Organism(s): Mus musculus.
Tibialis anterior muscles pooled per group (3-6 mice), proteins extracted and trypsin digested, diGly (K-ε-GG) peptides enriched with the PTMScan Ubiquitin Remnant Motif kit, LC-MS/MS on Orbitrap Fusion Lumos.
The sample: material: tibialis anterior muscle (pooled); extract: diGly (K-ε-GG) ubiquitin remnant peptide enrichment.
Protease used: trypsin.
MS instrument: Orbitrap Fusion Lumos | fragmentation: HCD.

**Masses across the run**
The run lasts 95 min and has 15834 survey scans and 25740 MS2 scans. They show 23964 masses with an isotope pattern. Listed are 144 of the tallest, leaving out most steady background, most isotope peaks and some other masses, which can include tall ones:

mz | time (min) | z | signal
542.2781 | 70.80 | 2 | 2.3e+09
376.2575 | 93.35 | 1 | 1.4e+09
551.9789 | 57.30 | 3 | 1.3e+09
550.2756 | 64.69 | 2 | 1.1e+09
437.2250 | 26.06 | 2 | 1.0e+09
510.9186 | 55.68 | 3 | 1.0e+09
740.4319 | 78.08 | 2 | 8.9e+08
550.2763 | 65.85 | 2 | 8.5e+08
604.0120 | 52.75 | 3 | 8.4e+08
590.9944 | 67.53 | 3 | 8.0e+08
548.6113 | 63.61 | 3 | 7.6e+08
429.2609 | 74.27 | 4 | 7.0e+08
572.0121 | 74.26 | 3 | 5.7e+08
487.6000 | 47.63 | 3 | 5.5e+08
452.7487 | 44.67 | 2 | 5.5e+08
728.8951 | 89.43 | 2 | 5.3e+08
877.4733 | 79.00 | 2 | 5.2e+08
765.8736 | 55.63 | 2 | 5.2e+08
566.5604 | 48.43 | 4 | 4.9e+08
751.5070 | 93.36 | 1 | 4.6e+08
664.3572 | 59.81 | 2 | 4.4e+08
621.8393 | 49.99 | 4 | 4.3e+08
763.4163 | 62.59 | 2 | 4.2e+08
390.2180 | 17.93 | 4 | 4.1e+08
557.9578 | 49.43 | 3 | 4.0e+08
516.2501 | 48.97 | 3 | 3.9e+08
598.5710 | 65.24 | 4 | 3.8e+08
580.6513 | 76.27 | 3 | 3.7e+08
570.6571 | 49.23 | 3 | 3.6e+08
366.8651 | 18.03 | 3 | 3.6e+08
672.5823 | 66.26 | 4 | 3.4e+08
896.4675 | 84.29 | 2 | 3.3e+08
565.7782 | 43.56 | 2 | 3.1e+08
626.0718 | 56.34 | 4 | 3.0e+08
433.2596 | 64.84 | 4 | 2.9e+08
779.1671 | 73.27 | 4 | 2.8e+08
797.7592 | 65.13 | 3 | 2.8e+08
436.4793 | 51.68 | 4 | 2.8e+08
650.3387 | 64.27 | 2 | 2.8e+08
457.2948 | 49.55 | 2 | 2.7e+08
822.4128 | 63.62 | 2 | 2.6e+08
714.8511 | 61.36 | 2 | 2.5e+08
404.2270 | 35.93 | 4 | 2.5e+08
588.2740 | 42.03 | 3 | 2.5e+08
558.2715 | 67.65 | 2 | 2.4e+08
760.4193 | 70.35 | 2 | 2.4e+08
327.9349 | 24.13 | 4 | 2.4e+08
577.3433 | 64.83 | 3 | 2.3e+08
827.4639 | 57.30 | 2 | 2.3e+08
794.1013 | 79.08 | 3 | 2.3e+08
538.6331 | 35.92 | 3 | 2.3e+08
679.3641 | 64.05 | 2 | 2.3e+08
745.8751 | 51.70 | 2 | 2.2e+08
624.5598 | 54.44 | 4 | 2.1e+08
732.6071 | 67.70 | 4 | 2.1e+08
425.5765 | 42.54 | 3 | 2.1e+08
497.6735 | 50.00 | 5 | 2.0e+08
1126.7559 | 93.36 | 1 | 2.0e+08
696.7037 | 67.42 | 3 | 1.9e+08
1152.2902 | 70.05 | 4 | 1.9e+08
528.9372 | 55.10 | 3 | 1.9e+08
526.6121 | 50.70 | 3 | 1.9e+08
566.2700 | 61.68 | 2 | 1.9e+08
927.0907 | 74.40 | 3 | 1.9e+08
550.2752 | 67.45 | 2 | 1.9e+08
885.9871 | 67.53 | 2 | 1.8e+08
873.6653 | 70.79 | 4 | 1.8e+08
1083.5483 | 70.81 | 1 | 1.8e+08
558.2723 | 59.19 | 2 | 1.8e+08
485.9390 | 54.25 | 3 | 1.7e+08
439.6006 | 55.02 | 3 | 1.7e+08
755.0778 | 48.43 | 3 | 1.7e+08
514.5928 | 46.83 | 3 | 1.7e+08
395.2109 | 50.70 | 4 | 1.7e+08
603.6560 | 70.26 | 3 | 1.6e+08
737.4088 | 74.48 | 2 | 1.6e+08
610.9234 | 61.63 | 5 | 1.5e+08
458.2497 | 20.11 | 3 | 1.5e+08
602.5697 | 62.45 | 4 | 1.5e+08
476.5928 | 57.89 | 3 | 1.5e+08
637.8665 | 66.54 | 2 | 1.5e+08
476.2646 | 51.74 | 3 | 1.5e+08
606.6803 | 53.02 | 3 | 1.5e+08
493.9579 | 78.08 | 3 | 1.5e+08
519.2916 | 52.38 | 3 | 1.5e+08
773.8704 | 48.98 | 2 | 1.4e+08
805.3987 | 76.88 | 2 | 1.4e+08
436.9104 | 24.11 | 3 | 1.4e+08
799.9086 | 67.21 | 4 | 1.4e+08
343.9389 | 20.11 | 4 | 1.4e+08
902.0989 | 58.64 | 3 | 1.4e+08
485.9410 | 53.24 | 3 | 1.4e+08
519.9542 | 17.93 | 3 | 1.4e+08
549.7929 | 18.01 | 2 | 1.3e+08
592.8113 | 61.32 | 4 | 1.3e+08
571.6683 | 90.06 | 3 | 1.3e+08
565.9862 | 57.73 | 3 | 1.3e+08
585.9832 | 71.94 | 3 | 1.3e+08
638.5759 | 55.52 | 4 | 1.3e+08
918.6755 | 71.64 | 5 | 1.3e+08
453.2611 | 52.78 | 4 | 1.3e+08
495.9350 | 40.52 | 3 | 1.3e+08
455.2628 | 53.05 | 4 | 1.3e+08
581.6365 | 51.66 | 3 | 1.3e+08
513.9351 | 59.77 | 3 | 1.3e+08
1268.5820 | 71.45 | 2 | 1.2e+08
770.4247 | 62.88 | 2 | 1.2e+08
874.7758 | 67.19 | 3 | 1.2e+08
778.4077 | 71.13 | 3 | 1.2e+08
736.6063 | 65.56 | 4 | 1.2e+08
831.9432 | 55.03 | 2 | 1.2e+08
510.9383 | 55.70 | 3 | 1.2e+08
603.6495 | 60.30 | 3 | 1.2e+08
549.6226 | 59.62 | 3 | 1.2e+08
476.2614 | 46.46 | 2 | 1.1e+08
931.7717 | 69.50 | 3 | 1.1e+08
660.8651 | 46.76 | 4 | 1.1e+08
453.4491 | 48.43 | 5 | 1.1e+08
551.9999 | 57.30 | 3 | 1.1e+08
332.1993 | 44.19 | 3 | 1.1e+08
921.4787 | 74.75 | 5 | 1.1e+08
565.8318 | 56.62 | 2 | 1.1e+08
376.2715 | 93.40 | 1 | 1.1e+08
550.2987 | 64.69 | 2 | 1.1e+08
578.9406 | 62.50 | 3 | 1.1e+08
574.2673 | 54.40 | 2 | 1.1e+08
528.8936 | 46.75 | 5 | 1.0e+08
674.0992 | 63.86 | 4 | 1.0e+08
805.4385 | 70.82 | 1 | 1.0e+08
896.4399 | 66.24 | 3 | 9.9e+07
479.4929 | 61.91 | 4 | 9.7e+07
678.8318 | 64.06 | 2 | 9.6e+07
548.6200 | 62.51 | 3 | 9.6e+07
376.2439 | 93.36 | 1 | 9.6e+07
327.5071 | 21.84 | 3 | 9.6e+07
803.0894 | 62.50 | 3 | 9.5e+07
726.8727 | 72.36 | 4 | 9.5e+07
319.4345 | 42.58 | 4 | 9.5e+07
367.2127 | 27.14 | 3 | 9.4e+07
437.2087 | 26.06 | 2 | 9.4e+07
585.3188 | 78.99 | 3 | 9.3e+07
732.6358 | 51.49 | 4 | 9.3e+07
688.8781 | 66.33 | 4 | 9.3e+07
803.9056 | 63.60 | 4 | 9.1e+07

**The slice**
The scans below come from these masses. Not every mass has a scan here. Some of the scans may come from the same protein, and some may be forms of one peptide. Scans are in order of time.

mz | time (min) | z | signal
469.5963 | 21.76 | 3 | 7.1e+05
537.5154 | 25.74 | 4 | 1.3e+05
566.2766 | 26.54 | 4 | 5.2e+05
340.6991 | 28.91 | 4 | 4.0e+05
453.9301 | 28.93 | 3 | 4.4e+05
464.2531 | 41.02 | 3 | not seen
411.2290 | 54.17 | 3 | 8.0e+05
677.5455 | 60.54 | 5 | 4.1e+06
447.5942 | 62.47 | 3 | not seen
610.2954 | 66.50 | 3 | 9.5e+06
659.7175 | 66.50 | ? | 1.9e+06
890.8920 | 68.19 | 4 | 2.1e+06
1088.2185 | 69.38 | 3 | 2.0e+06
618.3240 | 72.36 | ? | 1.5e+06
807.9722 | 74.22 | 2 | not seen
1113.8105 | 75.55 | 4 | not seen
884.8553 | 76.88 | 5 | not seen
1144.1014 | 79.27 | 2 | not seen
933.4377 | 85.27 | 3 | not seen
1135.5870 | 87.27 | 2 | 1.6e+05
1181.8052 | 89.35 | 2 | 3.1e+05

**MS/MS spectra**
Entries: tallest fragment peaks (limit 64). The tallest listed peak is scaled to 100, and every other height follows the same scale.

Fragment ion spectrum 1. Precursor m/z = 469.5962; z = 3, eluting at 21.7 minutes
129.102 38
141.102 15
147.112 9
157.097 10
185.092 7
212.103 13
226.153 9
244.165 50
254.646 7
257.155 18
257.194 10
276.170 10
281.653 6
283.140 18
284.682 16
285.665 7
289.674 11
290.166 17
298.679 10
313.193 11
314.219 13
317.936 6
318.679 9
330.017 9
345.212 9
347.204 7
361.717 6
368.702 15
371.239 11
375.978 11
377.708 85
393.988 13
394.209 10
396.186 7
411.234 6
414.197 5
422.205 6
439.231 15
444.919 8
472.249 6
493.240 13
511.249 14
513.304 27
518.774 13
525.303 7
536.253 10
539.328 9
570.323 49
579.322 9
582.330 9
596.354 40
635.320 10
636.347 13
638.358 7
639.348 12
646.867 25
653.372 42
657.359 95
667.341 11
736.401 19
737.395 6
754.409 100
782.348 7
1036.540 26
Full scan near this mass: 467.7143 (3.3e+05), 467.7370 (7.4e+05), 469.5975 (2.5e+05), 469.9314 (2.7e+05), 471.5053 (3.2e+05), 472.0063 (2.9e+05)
Interpretation: KK(gg)PNAPSGPATPK
Confidence: 0.55
Competing matches: K(gg)KPNAPSGPATPK (0.45)
The fragments leave the site open.
Labelled peaks, assuming the first:
129.102: y1-18
147.112: y1
157.097: int. PS-28
185.092: int. PS
212.103: int. PN
226.153: y2-18
244.165: y2
257.155: y5^2+
283.140: int. PNA
285.665: y6^2+
318.679: b5-17^2+
345.212: y3
368.702: y8-18^2+
371.239: b2
377.708: y8^2+
439.231: b8-17^2+
511.249: int. PSGPAT
513.304: y5
518.774: y11^2+
570.323: y6
582.330: b4
636.347: b5-17
639.348: y7-18
653.372: b5
657.359: y7
736.401: y8-18
754.409: y8
1036.540: y11

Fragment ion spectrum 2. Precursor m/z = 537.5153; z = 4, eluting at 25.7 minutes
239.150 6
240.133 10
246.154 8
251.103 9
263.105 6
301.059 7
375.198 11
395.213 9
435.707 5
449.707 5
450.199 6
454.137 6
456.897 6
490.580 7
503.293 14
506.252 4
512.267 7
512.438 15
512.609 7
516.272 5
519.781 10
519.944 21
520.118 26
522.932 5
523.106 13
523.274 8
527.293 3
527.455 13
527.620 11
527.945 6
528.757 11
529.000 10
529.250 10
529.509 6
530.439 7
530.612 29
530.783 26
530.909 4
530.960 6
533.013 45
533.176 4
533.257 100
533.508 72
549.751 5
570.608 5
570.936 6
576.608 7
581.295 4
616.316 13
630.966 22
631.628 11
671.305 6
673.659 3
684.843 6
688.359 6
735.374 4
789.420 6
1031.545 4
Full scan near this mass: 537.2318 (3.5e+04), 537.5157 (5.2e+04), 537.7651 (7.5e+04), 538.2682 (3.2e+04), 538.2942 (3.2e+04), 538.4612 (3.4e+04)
Interpretation: QKYEETHAELEASQKEAR
Confidence: 0.99
Labelled peaks:
239.150: b2-18
240.133: y6^3+
246.154: y2
375.198: y3
395.213: y7^2+
449.707: b7-18^2+
450.199: b7-17^2+
456.897: y12^3+
490.580: y13^3+
503.293: y4
516.272: y9^2+
533.013: parent-18^4+
533.257: parent-17^4+
533.508: parent-17^4+ 13C
549.751: b9-18^2+
576.608: y15^3+
616.316: y11^2+
630.966: y16^3+
671.305: b11-17^2+
673.659: y17^3+
684.843: y12^2+
735.374: y13^2+
789.420: y7
1031.545: y9

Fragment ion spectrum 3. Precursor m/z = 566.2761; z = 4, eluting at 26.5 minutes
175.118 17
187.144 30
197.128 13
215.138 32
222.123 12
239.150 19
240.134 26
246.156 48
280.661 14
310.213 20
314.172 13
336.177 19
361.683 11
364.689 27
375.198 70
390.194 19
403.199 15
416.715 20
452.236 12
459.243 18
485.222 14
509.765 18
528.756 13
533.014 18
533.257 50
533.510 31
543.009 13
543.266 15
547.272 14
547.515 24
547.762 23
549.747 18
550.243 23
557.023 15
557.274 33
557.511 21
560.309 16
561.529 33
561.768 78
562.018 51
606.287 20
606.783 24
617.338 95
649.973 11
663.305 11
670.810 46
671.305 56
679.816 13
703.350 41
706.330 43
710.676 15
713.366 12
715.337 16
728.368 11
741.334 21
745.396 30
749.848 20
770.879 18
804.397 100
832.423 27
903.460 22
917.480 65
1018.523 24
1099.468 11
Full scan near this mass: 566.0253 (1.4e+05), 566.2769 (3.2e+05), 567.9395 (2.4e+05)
Interpretation: QKYEETHAELEASQK(gg)EAR picked at isotope +1
Confidence: 0.90
Labelled peaks:
175.118: y1
239.150: b2-18
240.134: b2-17
246.156: y2
314.172: int. AEL
364.689: y5-17^2+
375.198: y3
403.199: b3-17
416.715: y6^2+
452.236: y7^2+
485.222: b8-18^2+
549.747: b9-18^2+
550.243: b9-17^2+
561.529: parent-18^4+
561.768: parent-17^4+
562.018: parent-17^4+ 13C
606.287: b10-18^2+
606.783: b10-17^2+
617.338: y4
670.810: b11-18^2+
671.305: b11-17^2+
679.816: b11^2+
706.330: b12-18^2+
715.337: b12^2+
728.368: y5-17
745.396: y5
749.848: b13-18^2+
832.423: y6
903.460: y7
1099.468: b9-17

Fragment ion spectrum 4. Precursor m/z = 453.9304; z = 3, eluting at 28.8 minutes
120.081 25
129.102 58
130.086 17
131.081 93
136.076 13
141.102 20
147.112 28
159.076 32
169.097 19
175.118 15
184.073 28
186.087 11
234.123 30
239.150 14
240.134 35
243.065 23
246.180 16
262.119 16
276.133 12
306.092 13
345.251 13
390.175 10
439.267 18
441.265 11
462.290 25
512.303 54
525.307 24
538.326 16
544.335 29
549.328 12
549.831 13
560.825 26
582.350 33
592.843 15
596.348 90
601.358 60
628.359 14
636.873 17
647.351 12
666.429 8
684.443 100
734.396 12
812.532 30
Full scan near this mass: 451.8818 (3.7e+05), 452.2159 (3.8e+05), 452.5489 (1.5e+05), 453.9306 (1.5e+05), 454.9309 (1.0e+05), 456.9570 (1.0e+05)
Interpretation: SANFQKPK(gg)VVK
Confidence: 0.99
Labelled peaks:
120.081: Imm-F
129.102: y1-18
130.086: y1-17
131.081: a2
147.112: y1
159.076: b2
186.087: int. AN
234.123: int. NF-28
246.180: y2
262.119: int. NF
276.133: int. FQ
345.251: y3
390.175: int. NFQ
439.267: int. PK(gg)V
462.290: y7-17^2+
544.335: y8^2+
592.843: y9-17^2+
596.348: int. QKPK(gg)
601.358: y9^2+
628.359: y10-17^2+
636.873: y10^2+
684.443: y5
812.532: y6

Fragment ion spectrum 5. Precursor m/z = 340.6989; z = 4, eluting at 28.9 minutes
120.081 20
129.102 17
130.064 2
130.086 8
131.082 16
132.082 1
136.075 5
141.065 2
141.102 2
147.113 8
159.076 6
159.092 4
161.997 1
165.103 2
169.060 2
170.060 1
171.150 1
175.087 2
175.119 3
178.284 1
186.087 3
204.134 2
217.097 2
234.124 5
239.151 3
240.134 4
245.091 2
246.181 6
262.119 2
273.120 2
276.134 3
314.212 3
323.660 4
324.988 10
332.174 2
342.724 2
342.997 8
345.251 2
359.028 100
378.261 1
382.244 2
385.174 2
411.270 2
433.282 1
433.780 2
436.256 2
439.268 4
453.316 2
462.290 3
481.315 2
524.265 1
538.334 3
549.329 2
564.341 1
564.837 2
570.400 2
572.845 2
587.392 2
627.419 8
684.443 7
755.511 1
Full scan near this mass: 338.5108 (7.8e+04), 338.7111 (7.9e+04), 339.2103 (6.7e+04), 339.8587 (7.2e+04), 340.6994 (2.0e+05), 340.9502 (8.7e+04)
The same neutral mass as scan 4, at another charge and at about the same time. Shared peaks include scan 4's b2, y1, y2, y3 and y5.
Interpretation: SANFQKPK(gg)VVK
Confidence: 0.99
Labelled peaks:
120.081: Imm-F
129.102: y1-18
130.086: y1-17
131.082: a2
141.065: b2-18
147.113: y1
159.076: b2
246.181: y2
273.120: b3
342.724: y5^2+
345.251: y3
439.268: int. PK(gg)V
462.290: y7-17^2+
538.334: int. PK(gg)VV
587.392: y4
684.443: y5

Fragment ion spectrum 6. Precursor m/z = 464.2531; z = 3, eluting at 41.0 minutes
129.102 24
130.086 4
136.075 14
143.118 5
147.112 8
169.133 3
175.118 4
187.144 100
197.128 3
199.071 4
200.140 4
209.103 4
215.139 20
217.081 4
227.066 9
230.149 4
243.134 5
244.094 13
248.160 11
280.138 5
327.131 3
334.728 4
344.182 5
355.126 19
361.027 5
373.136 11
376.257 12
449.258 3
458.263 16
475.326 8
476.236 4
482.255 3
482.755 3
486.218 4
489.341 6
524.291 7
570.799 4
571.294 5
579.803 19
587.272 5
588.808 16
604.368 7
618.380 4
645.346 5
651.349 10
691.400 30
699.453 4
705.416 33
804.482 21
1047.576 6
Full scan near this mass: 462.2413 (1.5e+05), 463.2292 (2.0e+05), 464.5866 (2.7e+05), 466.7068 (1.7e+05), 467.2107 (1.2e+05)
Interpretation: TLEDQLSEVKTK
Confidence: 0.55
Competing matches: TLEDQVSELKTK (0.35)
The evidence is split between these peptides.
Labelled peaks, assuming the first:
129.102: y1-18
130.086: y1-17
147.112: y1
187.144: a2
197.128: b2-18
199.071: int. SE-18
215.139: b2
217.081: int. SE
230.149: y2-18
243.134: int. LE
244.094: int. DQ
248.160: y2
344.182: b3
355.126: int. EDQ-18
373.136: int. EDQ
376.257: y3
458.263: y8-17^2+
475.326: y4
486.218: int. LEDQ
524.291: y9^2+
579.803: y10-18^2+
587.272: b5
588.808: y10^2+
604.368: y5
645.346: y11^2+
691.400: y6
804.482: y7
1047.576: y9

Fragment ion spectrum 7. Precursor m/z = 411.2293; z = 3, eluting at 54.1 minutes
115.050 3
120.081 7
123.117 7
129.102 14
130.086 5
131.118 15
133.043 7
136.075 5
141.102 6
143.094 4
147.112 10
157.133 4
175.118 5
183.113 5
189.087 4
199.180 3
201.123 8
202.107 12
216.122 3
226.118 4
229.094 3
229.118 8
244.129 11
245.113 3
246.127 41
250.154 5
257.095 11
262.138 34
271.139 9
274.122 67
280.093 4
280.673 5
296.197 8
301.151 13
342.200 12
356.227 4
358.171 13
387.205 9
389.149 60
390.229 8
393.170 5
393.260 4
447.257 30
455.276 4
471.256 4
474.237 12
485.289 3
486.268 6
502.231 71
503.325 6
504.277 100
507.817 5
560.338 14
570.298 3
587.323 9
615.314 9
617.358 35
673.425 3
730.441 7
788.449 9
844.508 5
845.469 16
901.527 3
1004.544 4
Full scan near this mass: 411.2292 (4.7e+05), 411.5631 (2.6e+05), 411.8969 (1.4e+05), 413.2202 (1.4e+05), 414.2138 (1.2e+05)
Interpretation: IC(cam)LDILK(gg)DK
Confidence: 0.99
Labelled peaks:
129.102: y1-18
130.086: y1-17
133.043: Imm-C(cam)
147.112: y1
201.123: int. LD-28
229.118: int. LD
244.129: y2-18
245.113: y2-17
246.127: a2
262.138: y2
274.122: b2
342.200: int. LDI
356.227: int. LK(gg)
358.171: int. K(gg)D
387.205: b3
389.149: int. C(cam)LD
471.256: int. LK(gg)D
474.237: a4
486.268: y3-18
502.231: b4
504.277: y3
587.323: a5
615.314: b5
617.358: y4
730.441: y5
845.469: y6

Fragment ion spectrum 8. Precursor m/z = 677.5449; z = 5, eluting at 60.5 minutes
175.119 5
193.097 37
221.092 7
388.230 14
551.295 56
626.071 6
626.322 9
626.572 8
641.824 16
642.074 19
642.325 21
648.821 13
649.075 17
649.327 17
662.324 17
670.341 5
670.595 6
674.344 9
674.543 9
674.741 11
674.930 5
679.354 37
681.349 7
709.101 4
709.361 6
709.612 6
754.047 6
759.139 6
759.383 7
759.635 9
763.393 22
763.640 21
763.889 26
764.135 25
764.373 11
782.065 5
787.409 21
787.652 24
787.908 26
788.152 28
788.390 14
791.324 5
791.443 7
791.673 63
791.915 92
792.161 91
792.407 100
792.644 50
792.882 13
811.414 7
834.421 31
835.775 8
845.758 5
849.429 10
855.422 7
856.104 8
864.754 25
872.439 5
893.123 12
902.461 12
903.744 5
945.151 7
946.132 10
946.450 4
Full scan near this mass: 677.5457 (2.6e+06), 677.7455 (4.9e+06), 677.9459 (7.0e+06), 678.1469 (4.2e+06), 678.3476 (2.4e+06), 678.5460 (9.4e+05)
Interpretation: no peptide assigned

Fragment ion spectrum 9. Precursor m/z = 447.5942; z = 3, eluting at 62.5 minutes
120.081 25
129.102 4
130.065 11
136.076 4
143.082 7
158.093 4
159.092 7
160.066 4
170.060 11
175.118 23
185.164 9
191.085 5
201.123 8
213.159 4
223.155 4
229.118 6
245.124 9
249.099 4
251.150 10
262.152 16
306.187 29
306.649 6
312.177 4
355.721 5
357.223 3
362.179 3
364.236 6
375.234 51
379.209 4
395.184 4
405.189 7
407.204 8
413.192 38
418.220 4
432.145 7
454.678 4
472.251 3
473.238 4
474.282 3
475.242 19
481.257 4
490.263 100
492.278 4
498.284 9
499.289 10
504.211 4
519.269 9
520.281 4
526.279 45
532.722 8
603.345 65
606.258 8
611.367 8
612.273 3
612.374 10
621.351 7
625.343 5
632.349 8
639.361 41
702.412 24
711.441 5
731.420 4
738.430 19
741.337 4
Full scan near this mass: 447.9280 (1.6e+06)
Interpretation: FQHLIVLDLSR
Confidence: 0.99
Labelled peaks:
120.081: Imm-F
158.093: y1-17
175.118: y1
185.164: int. IV-28
201.123: int. LS
213.159: int. IV
223.155: int. HL-28
229.118: int. LD
245.124: y2-17
251.150: int. HL
262.152: y2
357.223: y3-18
364.236: int. HLI
375.234: y3
379.209: int. QHL
395.184: b3-18
413.192: b3
472.251: y4-18
473.238: y4-17
490.263: y4
498.284: a4
526.279: b4
603.345: y5
611.367: a5
621.351: b5-18
639.361: b5
702.412: y6
738.430: b6

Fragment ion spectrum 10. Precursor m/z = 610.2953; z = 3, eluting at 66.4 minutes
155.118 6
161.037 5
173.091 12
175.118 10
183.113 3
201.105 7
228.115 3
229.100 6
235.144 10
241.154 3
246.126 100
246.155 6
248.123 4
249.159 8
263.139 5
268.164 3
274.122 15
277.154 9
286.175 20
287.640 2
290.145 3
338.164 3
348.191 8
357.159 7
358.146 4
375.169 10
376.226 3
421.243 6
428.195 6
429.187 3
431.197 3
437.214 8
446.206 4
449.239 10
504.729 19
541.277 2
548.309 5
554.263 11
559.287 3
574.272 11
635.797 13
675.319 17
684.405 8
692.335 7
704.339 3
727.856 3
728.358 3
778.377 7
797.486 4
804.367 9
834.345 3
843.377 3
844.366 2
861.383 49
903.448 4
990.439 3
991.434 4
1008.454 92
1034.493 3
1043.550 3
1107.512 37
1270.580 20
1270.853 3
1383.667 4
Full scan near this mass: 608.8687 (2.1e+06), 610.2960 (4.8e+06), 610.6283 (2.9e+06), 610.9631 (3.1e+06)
Interpretation: C(cam)ITALYVFGETHFDR
Confidence: 0.99
Labelled peaks:
173.091: int. TA
175.118: y1
235.144: int. YV-28
246.126: a2
249.159: int. LY-28
263.139: int. YV
268.164: int. ITA-18
274.122: b2
277.154: int. LY
286.175: int. ITA
287.640: y4^2+
290.145: y2
338.164: y5^2+
348.191: int. ALY
357.159: b3-18
375.169: b3
376.226: int. LYV
428.195: b4-18
431.197: y7^2+
437.214: y3
446.206: b4
449.239: int. TALY
504.729: y8^2+
541.277: b5-18
554.263: y9^2+
559.287: b5
574.272: y4
635.797: y10^2+
675.319: y5
692.335: y11^2+
704.339: b6-18
727.856: y12^2+
728.358: y12^2+ 13C
778.377: y13^2+
804.367: y6
843.377: y7-18
844.366: y7-17
861.383: y7
990.439: y8-18
991.434: y8-17
1008.454: y8
1107.512: y9
1270.580: y10
1383.667: y11

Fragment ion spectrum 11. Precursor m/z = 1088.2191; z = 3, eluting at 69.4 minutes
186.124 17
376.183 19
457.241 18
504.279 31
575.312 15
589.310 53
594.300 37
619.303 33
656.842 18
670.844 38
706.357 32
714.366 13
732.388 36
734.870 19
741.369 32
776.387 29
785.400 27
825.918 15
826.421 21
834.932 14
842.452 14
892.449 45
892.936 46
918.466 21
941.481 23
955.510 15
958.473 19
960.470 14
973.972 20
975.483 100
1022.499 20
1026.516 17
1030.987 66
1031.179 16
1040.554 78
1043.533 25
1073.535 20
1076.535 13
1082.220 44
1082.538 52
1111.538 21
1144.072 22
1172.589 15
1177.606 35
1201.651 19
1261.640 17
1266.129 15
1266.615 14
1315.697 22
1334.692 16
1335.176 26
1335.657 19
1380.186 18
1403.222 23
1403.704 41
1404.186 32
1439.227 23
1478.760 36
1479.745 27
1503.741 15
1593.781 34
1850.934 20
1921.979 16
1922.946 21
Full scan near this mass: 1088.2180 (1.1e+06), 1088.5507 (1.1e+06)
Interpretation: GKAEAHFSLIHYAGTVDYNITGWLDKNK(gg)
Confidence: 0.80
Competing matches: GKAEAHFSLIHYAGTVDYNITGWLDK(gg)NK (0.05)
The fragments leave the site open.
Labelled peaks, assuming the first:
186.124: b2
457.241: b5
594.300: b6
741.369: b7
941.481: b9
1026.516: y26^3+
1082.220: parent-18^3+
1082.538: parent-17^3+
1261.640: y21^2+
1266.615: b23^2+
1335.176: y22^2+
1403.704: y23^2+
1439.227: y24^2+
1503.741: y25^2+

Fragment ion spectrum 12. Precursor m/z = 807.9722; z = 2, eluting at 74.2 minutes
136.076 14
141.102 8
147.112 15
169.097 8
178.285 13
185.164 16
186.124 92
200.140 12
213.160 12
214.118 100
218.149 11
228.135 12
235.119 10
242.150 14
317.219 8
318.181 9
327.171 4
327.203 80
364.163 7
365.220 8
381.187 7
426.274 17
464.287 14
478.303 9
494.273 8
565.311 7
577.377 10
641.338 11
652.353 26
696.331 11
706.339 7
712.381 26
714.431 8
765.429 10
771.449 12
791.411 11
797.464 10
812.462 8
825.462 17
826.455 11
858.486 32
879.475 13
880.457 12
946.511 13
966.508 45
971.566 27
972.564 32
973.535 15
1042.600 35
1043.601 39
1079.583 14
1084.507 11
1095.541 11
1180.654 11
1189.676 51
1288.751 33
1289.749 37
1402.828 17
Interpretation: NVIVFALSGHVLFAK
Confidence: 0.99
Labelled peaks:
147.112: y1
185.164: int. VI-28
186.124: a2
200.140: y2-18
213.160: int. VI
214.118: b2
218.149: y2
318.181: int. VFA
327.203: b3
365.220: y3
381.187: int. SGHV
426.274: b4
478.303: y4
577.377: y5
714.431: y6
771.449: y7
858.486: y8
971.566: y9
972.564: y9 13C
1042.600: y10
1043.601: y10 13C
1189.676: y11
1288.751: y12
1289.749: y12 13C
Likely co-fragmented peptide: LQPHEFQGGTFTISNLGMFGIK, charge 3, m/z 808.08; its peaks: b2 242.150, y3 317.219, y4 464.287, y6 652.353, y7 765.429, y8 879.475, y9 966.508

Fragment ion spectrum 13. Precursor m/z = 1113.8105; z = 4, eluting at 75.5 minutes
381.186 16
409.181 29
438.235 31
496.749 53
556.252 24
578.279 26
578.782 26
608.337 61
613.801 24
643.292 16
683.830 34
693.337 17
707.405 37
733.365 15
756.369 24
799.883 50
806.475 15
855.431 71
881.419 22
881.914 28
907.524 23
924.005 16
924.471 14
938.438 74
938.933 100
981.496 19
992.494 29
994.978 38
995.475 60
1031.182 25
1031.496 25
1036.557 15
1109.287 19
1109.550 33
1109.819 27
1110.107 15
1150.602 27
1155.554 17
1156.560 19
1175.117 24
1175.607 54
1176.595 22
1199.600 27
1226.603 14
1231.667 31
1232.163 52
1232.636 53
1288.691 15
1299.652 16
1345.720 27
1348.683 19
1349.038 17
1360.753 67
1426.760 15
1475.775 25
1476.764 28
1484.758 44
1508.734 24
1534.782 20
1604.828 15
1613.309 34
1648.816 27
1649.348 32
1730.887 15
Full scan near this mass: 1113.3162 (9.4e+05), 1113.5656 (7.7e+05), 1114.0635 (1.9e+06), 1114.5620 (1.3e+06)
Interpretation: AEAHFSLIHYAGTVDYNITGW(diox)LDKNKDPLNETVVGLYQK
Confidence: 0.35
Labelled peaks:
381.186: a4
409.181: b4
438.235: y3
556.252: b5
608.337: y5
643.292: b6
707.405: y6
756.369: b7
806.475: y7
907.524: y8
1031.496: b27^3+
1036.557: y9
1109.287: parent-18^4+
1109.550: parent-17^4+
1150.602: y10
1175.117: y20^2+
1299.652: y34^3+
1348.683: y35^3+
1360.753: y12
1475.775: y13

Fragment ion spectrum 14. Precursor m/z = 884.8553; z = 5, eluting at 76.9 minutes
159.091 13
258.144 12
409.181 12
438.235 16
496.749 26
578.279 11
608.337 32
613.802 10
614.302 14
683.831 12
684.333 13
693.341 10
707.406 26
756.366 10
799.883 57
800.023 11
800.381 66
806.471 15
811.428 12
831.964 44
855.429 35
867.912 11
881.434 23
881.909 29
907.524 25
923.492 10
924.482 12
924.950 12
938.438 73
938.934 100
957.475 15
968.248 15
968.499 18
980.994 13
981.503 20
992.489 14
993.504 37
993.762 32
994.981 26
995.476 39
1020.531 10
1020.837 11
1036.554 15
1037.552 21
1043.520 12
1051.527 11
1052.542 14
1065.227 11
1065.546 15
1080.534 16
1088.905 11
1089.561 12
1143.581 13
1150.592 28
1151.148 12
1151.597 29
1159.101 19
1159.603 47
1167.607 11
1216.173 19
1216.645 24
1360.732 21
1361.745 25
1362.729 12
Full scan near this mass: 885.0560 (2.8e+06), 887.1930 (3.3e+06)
Interpretation: AEAHFSLIHYAGTVDYNITGWLDKNKDPLNETVVGLYQK
Confidence: 0.90
Labelled peaks:
159.091: Imm-W
258.144: y2-17
409.181: b4
438.235: y3
608.337: y5
707.406: y6
756.366: b7
806.471: y7
881.434: parent-17^5+
907.524: y8
923.492: y16^2+
1020.837: b27^3+
1036.554: y9
1037.552: y18^2+
1043.520: b19-18^2+
1150.592: y10
1151.597: y10 13C
1159.101: y20^2+
1159.603: y20^2+ 13C
1360.732: y12
1361.745: y12 13C

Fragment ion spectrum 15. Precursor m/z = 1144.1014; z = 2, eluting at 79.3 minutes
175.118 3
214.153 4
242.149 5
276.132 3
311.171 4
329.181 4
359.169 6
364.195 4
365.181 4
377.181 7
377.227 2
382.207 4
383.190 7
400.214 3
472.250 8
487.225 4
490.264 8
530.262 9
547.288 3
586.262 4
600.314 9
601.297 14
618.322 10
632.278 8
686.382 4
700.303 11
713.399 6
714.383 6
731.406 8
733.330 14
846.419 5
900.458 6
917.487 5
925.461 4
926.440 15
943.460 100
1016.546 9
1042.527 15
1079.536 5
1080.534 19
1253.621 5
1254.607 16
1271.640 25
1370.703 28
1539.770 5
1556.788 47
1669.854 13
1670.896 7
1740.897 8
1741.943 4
Interpretation: QLSAFAIWVQTVPLTC(cam)NNPK
Confidence: 0.99
Labelled peaks:
214.153: a2
242.149: b2
311.171: b3-18
329.181: b3
377.181: int. SAFA
382.207: b4-18
383.190: b4-17
400.214: b4
472.250: y4
530.262: b5-17
547.288: b5
586.262: int. PLTC(cam)N
600.314: b6-18
601.297: b6-17
618.322: b6
632.278: y5
700.303: int. PLTC(cam)NN
713.399: b7-18
714.383: b7-17
731.406: b7
733.330: y6
846.419: y7
900.458: b8-17
917.487: b8
925.461: y8-18
926.440: y8-17
943.460: y8
1016.546: b9
1042.527: y9
1253.621: y11-18
1254.607: y11-17
1271.640: y11
1370.703: y12
1539.770: y13-17
1556.788: y13
1669.854: y14
1740.897: y15

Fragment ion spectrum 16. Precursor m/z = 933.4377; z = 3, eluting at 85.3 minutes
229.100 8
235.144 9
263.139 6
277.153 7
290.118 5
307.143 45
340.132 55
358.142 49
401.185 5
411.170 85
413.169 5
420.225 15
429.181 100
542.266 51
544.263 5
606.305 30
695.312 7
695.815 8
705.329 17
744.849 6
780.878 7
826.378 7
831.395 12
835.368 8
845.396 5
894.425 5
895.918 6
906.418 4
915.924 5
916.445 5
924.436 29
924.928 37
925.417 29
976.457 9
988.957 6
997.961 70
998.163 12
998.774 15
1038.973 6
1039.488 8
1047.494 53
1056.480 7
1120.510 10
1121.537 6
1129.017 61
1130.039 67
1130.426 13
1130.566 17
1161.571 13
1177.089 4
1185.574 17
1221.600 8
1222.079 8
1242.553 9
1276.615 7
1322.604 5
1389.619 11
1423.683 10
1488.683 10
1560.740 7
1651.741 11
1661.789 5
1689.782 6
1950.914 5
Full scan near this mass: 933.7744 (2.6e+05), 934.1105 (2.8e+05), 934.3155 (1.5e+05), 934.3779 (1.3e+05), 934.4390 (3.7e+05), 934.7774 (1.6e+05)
Interpretation: C(pyrocam)ITALYVFGETHFDRGINDWLC(cam)K
Confidence: 0.70
Labelled peaks:
229.100: a2
235.144: int. YV-28
263.139: int. YV
277.153: int. LY
290.118: y2-17
307.143: y2
340.132: b3-18
358.142: b3
401.185: a4
411.170: b4-18
420.225: y3
429.181: b4
542.266: b5
606.305: y4
705.329: b6
780.878: y12^2+
831.395: y13^2+
835.368: y6
895.918: y14^2+
915.924: y15-17^2+
924.436: y15^2+
988.957: y16-18^2+
997.961: y16^2+
1038.973: y17-17^2+
1039.488: b18^2+
1047.494: y17^2+
1120.510: y18-17^2+
1129.017: y18^2+
1161.571: y9
1185.574: y19^2+
1276.615: y10
1423.683: y11
1560.740: y12
1661.789: y13

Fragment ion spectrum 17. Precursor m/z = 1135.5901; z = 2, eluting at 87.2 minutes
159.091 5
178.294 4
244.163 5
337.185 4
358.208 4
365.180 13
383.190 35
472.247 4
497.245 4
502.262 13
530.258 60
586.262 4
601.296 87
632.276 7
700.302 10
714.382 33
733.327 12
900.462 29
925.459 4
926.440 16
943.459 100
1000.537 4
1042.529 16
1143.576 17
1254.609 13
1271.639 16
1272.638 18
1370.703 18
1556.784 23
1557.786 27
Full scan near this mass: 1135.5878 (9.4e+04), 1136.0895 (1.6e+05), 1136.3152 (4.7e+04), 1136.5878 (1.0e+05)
Compared with scan 15, this peptide measures about 17.02 Da lighter. Recurring here: that scan's y4, y5, y6, y8, y9, y11, y12 and y13. Moved by the same mass: that scan's b4 to 383.190, b5 to 530.258, b6 to 601.296, b7 to 714.382, b8 to 900.462.
Interpretation: (pyro)-QLSAFAIWVQTVPLTC(cam)NNPK
Confidence: 0.99
Labelled peaks:
159.091: Imm-W
244.163: y2
358.208: y3
365.180: b4-18
383.190: b4
472.247: y4
502.262: a5
530.258: b5
586.262: int. PLTC(cam)N
601.296: b6
632.276: y5
700.302: int. PLTC(cam)NN
714.382: b7
733.327: y6
900.462: b8
925.459: y8-18
926.440: y8-17
943.459: y8
1042.529: y9
1143.576: y10
1254.609: y11-17
1271.639: y11
1272.638: y11 13C
1370.703: y12
1556.784: y13
1557.786: y13 13C

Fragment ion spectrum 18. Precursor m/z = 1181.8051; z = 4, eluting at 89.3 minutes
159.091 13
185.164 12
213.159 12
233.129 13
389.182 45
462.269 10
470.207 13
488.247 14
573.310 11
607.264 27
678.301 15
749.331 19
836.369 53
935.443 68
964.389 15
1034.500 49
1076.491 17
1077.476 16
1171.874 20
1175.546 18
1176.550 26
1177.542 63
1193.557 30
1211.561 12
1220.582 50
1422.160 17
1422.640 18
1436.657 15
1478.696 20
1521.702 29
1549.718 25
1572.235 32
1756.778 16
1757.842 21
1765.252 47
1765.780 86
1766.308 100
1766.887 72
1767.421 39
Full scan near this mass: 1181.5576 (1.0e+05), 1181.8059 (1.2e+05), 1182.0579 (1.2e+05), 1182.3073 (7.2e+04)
Interpretation: unknown

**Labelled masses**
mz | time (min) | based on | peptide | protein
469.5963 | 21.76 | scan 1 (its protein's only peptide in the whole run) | KK(gg)PNAPSGPATPK (site uncertain) | Cavin1 (rests on one peptide)
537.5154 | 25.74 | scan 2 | QKYEETHAELEASQKEAR | Myh2
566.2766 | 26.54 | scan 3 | QKYEETHAELEASQK(gg)EAR picked at isotope +1 | Myh2
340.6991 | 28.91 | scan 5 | SANFQKPK(gg)VVK | Myh2
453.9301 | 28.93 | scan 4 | SANFQKPK(gg)VVK | Myh2
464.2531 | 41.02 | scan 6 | TLEDQLSEVKTK (uncertain) | -
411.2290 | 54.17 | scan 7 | IC(cam)LDILK(gg)DK | Ube2n (or a close relative)
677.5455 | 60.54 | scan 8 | unknown | -
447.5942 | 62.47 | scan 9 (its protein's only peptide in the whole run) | FQHLIVLDLSR | Lrrc39 (rests on one peptide)
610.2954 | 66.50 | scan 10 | C(cam)ITALYVFGETHFDR | Hhatl
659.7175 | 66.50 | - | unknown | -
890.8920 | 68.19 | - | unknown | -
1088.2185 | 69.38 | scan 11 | GKAEAHFSLIHYAGTVDYNITGWLDKNK(gg) (site uncertain) | Myh2
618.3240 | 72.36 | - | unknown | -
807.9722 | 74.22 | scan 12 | NVIVFALSGHVLFAK | Hhatl
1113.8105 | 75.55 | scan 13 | AEAHFSLIHYAGTVDYNITGW(diox)LDKNKDPLNETVVGLYQK (only a guess) | Myh2, if the peptide is right
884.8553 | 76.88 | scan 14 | AEAHFSLIHYAGTVDYNITGWLDKNKDPLNETVVGLYQK | Myh2
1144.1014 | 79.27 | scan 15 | QLSAFAIWVQTVPLTC(cam)NNPK | Mug1
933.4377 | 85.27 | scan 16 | C(pyrocam)ITALYVFGETHFDRGINDWLC(cam)K (uncertain) | Hhatl, if the peptide is right
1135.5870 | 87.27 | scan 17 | (pyro)-QLSAFAIWVQTVPLTC(cam)NNPK | Mug1
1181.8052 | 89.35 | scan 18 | unknown | -

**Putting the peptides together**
- Scans 2, 3, 4, 5, 11 and 14: 4 peptides of Myosin-2 (Myh2, G3UW82). These scans cover residues 563-614 and 1465-1482 of its 1942 residues. Scan 13 may belong here too.
- Scans 10 and 12: 2 peptides of Protein-cysteine N-palmitoyltransferase HHAT-like protein (Hhatl, Q9D1G3). These scans cover residues 74-88 and 326-340 of its 503 residues. Scan 16 may belong here too.